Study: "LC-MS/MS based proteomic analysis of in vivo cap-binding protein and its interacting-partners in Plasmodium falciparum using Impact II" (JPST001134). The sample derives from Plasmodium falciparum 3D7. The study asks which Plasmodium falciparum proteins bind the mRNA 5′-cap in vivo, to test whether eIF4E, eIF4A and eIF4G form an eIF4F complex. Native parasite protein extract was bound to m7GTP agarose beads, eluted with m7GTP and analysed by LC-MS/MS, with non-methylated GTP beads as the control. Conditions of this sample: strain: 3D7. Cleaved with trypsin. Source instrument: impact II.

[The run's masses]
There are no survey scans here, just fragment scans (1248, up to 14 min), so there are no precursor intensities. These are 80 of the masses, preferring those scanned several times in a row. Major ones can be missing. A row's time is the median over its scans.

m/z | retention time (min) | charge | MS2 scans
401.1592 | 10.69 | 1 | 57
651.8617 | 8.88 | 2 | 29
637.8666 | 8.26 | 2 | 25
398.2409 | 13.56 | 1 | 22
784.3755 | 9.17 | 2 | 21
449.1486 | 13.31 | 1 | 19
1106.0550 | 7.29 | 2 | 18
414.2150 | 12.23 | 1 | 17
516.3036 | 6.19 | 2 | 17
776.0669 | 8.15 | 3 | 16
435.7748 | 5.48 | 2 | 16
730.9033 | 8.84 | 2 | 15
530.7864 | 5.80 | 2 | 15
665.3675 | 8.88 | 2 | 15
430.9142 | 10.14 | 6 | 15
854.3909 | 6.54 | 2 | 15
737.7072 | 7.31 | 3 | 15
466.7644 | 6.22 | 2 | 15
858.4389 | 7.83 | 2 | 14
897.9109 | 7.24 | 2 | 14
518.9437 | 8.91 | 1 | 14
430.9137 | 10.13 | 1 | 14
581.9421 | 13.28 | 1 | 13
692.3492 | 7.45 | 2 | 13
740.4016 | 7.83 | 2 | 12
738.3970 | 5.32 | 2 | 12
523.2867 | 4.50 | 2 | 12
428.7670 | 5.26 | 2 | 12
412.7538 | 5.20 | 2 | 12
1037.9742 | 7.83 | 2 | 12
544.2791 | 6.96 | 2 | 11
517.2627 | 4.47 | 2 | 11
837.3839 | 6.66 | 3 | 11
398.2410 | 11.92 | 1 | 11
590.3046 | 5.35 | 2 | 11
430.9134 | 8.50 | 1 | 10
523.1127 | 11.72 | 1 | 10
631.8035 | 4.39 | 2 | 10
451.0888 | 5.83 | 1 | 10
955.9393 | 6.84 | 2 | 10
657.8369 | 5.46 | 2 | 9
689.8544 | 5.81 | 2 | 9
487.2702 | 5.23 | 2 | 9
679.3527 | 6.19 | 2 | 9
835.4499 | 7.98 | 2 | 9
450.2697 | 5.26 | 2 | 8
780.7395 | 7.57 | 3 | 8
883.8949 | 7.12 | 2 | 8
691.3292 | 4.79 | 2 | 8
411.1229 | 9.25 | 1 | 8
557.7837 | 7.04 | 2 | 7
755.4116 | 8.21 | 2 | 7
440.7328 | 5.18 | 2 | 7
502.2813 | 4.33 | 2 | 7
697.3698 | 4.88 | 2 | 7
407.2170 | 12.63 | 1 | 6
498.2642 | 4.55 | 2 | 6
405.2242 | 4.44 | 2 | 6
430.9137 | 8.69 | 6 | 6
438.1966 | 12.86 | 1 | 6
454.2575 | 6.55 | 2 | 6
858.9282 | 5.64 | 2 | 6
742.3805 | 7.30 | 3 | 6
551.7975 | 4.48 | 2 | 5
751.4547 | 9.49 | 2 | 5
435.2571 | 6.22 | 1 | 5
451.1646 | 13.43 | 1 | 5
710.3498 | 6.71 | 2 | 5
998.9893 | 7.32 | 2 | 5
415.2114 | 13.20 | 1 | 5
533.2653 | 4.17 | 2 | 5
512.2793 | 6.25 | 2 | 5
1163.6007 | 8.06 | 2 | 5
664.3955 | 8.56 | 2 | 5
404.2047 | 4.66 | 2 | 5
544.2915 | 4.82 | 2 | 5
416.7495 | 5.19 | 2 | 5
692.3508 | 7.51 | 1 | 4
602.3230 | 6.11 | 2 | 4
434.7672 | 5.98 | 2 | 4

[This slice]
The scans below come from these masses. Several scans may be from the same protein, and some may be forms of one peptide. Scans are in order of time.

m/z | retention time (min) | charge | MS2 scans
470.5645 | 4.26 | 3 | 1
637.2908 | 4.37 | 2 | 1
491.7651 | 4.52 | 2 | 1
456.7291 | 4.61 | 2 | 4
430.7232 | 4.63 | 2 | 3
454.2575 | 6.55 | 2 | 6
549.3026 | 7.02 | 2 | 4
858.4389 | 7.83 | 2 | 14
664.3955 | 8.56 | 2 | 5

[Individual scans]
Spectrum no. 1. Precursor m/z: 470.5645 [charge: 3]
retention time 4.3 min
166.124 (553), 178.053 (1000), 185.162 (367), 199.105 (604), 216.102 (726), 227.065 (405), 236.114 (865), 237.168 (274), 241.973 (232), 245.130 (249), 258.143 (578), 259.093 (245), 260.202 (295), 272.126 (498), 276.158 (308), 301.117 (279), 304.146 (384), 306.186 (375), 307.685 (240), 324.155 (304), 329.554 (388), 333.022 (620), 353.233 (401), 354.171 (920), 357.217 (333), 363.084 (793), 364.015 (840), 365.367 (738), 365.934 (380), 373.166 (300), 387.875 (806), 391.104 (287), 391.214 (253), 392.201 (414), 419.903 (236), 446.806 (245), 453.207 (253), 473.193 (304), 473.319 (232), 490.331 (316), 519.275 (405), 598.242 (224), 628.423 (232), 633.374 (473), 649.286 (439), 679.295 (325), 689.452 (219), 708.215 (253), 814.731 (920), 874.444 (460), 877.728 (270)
Interpretation: KEDFEELKDEK
Assignment confidence: very likely, 90%
Next best: n/a
Ions assigned: 258.143 -> b_2 | 276.158 -> y_2 | 307.685 -> y_5-H2O^2 | 373.166 -> b_3 | 519.275 -> y_4 | 649.286 -> b_5

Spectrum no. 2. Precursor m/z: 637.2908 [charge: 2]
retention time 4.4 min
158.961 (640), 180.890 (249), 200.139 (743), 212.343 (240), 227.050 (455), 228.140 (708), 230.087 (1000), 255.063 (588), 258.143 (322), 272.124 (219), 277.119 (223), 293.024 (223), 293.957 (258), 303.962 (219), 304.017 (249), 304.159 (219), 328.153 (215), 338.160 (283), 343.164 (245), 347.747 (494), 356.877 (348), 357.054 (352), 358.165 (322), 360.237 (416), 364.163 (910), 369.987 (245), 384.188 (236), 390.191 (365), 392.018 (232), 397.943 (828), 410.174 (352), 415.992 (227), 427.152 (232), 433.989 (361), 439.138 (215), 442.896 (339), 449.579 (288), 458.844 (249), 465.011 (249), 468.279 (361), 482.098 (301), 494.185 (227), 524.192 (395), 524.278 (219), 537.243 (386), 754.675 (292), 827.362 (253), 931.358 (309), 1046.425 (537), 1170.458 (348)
Interpretation: NLDNYTYNEK
Assignment confidence: very likely, 90%
Next best: n/a
Ions assigned: 200.139 -> a_2 | 258.143 -> y_2-H2O | 343.164 -> b_3 | 390.191 -> y_3 | 1046.425 -> y_8

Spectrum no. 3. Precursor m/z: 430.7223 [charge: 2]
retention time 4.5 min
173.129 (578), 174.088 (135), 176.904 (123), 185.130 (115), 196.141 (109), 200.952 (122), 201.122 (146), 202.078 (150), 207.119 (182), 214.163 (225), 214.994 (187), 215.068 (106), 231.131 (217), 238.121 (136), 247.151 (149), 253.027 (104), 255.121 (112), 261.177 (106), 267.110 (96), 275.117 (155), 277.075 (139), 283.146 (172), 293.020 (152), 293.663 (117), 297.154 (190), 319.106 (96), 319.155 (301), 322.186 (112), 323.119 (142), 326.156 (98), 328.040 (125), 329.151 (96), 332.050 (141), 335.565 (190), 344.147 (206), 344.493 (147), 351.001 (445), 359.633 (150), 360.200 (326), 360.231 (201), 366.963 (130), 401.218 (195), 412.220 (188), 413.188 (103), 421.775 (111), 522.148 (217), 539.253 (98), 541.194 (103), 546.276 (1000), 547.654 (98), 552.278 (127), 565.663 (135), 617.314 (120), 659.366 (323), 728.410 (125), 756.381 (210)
Interpretation: NSLWQGR
Assignment confidence: very likely, 85%
Next best: n/a
Ions assigned: 174.088 -> a_2 | 202.078 -> b_2 | 297.154 -> b_3-H2O | 360.200 -> y_3 | 546.276 -> y_4 | 659.366 -> y_5

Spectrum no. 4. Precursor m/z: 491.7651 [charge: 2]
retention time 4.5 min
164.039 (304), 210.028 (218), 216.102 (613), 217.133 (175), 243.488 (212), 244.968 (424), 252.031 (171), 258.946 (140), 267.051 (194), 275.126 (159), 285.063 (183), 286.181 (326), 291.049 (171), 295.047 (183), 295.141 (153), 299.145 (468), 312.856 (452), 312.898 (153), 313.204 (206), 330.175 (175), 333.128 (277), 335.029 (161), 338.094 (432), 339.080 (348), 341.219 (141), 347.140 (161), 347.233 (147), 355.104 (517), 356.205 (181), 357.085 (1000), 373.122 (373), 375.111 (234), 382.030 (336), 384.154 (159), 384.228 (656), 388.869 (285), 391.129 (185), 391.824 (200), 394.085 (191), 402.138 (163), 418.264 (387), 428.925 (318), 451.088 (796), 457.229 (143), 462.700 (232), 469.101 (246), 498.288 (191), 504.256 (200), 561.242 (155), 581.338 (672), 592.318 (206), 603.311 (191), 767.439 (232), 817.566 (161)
Interpretation: NTSVYASIK
Assignment confidence: very likely, 90%
Next best: n/a
Ions assigned: 216.102 -> b_2 | 347.233 -> y_3 | 384.228 -> y_7^2 | 418.264 -> y_4 | 581.338 -> y_5 | 767.439 -> y_7

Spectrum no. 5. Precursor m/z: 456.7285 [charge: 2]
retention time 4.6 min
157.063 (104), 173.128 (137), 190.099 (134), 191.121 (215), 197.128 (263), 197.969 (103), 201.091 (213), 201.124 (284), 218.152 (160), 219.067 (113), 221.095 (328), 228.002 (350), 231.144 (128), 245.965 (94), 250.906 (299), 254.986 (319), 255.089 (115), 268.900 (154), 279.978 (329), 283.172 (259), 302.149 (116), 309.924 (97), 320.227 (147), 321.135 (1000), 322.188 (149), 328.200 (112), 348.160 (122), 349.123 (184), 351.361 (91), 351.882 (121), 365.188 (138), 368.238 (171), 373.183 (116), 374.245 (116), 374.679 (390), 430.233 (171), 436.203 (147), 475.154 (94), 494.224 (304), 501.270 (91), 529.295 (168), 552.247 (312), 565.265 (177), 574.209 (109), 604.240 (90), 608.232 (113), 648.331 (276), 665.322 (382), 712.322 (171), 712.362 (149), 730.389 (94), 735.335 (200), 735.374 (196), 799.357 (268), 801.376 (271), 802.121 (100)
Interpretation: ISFAEM[+15.9949]AK
Assignment confidence: near certain, 99%
Next best: n/a
Ions assigned: 173.128 -> a_2 | 201.124 -> b_2 | 218.152 -> y_2 | 348.160 -> y_3-NH3 | 365.188 -> y_3 | 430.233 -> y_4-CH4SO | 494.224 -> y_4 | 501.270 -> y_5-CH4SO | 565.265 -> y_5 | 648.331 -> y_6-CH4SO | 712.322 -> y_6 | 799.357 -> y_7

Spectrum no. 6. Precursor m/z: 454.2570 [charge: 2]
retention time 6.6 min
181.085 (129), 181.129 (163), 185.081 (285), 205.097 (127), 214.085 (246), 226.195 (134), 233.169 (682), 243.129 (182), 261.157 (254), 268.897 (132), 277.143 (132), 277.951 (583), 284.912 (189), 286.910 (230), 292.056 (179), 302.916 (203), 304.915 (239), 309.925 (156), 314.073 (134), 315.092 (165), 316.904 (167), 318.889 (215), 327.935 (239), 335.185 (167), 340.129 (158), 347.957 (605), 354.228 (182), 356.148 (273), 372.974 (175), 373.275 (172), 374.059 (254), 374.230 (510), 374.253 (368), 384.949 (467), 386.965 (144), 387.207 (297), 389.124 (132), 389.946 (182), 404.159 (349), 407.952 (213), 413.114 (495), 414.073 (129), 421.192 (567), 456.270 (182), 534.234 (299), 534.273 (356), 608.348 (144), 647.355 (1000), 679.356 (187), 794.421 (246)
Interpretation: IFLLC[+57.0215]NK
Assignment confidence: very likely, 95%
Next best: n/a
Ions assigned: 233.169 -> a_2 | 261.157 -> b_2 | 387.207 -> LLC[+57.0215] internal | 404.159 -> y_3-NH3 | 421.192 -> y_3 | 534.273 -> y_4 | 647.355 -> b_5 | 794.421 -> y_6

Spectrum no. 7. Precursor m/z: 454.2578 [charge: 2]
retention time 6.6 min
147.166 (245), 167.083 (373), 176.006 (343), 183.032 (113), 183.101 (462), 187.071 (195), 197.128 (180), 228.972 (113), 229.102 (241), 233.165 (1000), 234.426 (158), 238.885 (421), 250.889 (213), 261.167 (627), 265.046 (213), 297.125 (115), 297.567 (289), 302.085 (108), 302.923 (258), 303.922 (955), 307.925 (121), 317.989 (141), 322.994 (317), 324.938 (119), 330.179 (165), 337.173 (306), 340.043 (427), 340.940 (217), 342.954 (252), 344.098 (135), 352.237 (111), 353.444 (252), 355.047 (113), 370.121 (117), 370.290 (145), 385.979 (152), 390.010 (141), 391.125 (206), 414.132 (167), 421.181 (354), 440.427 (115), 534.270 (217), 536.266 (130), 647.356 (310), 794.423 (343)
Same precursor as scan 6 and at about the same time. Recurring here: that scan's b_5, y_3, y_4 and y_6.
Interpretation: IFLLC[+57.0215]NK
Assignment confidence: very likely, 95%
Next best: n/a
Ions assigned: 233.165 -> a_2 | 421.181 -> y_3 | 534.270 -> y_4 | 647.356 -> b_5 | 794.423 -> y_6

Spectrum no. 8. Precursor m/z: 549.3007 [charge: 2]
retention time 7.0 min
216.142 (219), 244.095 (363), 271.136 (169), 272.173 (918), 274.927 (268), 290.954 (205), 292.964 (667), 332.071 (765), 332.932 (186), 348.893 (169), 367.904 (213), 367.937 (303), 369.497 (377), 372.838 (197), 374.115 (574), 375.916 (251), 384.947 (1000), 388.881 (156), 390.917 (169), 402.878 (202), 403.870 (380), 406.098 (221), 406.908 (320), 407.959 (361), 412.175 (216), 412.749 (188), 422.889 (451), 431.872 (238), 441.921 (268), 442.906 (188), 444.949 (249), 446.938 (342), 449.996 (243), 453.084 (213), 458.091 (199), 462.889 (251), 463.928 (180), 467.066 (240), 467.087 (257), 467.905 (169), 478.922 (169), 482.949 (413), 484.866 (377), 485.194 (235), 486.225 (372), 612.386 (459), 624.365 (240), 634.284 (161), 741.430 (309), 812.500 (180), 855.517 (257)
Interpretation: NELENLIPR
Assignment confidence: very likely, 95%
Next best: n/a
Ions assigned: 244.095 -> b_2 | 272.173 -> y_2 | 486.225 -> b_4 | 612.386 -> y_5 | 741.430 -> y_6

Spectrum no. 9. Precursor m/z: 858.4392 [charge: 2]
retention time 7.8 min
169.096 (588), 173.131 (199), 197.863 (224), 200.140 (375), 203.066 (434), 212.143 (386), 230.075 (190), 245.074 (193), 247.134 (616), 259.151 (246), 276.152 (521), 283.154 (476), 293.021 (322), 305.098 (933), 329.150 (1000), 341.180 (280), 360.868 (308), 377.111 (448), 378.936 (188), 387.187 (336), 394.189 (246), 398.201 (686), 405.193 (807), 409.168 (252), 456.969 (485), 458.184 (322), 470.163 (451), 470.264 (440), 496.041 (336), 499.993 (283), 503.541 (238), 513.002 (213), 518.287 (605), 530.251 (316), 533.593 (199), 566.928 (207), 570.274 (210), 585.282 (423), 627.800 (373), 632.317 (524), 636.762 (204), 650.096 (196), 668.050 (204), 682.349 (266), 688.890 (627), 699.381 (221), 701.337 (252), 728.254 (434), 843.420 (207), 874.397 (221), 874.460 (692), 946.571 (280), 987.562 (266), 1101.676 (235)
Interpretation: VNDEGTLLLENLEEK
Assignment confidence: near certain, 98%
Next best: n/a
Ions assigned: 276.152 -> y_2 | 329.150 -> b_3 | 387.187 -> y_3-H2O | 405.193 -> y_3 | 458.184 -> b_4 | 518.287 -> y_4 | 632.317 -> y_5 | 874.460 -> y_7

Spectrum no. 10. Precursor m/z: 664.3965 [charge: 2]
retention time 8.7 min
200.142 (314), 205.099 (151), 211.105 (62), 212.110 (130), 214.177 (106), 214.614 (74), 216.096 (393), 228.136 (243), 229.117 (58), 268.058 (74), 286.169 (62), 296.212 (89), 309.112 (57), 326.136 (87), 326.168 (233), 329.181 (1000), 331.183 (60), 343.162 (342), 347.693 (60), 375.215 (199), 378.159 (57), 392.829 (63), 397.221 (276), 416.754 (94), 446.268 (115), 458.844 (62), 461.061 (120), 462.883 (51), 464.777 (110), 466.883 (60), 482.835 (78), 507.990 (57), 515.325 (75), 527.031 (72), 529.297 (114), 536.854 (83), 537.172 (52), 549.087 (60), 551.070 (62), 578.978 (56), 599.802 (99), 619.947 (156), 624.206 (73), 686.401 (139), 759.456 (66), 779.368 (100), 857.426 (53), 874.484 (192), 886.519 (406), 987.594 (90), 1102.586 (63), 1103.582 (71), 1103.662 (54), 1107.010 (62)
Interpretation: TNLISLPSIIEK
Assignment confidence: very likely, 90%
Next best: n/a
Ions assigned: 216.096 -> b_2 | 329.181 -> b_3 | 529.297 -> b_5 | 686.401 -> y_6 | 886.519 -> y_8

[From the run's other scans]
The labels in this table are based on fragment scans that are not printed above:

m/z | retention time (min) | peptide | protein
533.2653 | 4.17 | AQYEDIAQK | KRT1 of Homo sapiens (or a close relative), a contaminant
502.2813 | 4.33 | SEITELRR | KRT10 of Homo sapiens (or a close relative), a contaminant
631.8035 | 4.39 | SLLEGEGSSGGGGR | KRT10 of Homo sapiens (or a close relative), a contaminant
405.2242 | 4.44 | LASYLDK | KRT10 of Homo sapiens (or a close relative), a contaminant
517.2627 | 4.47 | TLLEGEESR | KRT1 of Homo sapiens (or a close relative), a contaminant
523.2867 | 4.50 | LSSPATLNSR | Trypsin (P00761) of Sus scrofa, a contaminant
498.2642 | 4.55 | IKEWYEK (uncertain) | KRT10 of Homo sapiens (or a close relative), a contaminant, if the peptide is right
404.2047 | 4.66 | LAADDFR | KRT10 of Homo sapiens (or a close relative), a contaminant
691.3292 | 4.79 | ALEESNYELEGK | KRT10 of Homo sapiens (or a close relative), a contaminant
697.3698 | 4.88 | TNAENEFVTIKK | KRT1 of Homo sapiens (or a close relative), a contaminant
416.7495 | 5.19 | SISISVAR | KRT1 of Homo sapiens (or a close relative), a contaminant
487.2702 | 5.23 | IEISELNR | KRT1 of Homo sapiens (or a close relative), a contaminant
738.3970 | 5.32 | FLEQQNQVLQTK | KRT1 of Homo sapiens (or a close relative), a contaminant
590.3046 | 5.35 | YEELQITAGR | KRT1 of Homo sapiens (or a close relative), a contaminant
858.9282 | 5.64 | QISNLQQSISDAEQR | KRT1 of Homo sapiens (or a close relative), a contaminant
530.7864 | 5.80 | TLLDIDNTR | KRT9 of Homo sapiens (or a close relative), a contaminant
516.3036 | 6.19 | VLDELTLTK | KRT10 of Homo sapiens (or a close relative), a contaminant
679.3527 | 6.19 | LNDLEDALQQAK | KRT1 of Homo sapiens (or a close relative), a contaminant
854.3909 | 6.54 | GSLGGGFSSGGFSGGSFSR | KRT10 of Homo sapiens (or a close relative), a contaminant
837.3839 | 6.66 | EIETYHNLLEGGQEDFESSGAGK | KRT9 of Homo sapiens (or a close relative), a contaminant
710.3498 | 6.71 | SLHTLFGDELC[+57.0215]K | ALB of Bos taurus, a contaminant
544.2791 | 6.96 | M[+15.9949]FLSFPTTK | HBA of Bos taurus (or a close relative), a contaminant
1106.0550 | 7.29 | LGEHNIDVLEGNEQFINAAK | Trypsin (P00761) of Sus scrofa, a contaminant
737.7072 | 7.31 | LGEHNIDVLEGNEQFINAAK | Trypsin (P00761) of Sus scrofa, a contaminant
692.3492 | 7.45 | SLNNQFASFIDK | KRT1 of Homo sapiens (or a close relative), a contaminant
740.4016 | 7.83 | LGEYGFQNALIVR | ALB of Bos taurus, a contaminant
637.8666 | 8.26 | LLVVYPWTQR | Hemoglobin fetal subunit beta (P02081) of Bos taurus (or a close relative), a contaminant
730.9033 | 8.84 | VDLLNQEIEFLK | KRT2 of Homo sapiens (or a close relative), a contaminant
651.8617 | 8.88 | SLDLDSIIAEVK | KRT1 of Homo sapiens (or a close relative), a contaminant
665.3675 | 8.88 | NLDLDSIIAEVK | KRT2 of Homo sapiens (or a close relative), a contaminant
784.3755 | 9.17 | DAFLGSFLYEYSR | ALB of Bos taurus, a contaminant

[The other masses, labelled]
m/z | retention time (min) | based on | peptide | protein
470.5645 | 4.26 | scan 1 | KEDFEELKDEK | Polyadenylate-binding protein-interacting protein 1, putative (Q8IIS9)
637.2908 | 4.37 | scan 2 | NLDNYTYNEK | Polyadenylate-binding protein-interacting protein 1, putative (Q8IIS9)
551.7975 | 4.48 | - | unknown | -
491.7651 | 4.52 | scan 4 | NTSVYASIK | Polyadenylate-binding protein-interacting protein 1, putative (Q8IIS9)
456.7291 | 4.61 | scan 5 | ISFAEM[+15.9949]AK | Polyadenylate-binding protein-interacting protein 1, putative (Q8IIS9)
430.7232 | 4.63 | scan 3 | NSLWQGR | Polyadenylate-binding protein-interacting protein 1, putative (Q8IIS9)
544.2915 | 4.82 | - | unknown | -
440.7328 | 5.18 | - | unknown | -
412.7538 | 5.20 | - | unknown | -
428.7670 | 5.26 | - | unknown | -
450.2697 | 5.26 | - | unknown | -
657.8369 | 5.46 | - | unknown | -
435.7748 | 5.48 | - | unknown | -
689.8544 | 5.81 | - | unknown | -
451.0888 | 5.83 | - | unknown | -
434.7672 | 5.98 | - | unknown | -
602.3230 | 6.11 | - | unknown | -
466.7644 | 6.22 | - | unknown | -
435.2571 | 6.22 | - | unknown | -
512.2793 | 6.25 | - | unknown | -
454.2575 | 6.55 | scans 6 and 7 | IFLLC[+57.0215]NK | Uncharacterized protein (A0A5K1K8X7)
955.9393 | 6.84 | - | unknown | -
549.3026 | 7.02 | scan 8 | NELENLIPR | Uncharacterized protein (A0A5K1K8X7)
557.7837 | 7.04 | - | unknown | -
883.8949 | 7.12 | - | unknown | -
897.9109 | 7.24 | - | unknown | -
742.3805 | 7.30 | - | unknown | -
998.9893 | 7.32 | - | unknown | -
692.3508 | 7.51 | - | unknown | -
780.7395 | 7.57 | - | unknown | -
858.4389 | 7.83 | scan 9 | VNDEGTLLLENLEEK | Polyadenylate-binding protein-interacting protein 1, putative (Q8IIS9)
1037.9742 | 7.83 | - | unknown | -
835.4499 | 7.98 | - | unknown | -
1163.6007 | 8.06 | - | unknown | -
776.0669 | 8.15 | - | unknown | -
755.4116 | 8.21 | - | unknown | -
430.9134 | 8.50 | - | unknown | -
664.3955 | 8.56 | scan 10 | TNLISLPSIIEK | Uncharacterized protein (A0A5K1K8X7)
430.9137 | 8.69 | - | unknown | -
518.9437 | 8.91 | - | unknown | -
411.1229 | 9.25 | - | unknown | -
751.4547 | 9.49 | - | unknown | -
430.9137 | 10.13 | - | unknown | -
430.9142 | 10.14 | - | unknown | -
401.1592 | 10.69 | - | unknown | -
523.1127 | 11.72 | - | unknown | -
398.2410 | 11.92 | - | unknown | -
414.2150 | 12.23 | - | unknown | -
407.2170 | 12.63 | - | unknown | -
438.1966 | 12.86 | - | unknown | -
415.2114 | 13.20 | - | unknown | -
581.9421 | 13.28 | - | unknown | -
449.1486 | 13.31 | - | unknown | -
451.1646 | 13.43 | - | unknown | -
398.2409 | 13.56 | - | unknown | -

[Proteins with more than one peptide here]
- Scans 1, 2, 3, 4, 5 and 9: 6 peptides of Polyadenylate-binding protein-interacting protein 1, putative (PF3D7_1107300, Q8IIS9). These scans cover residues 1839-1862, 2038-2058 and 2313-2327 of its 3334 residues.
- Scans 6, 7, 8 and 10: 3 peptides of Uncharacterized protein (PF3D7_1369500, A0A5K1K8X7). These scans cover residues 302-313, 727-735 and 1024-1030 of its 1106 residues.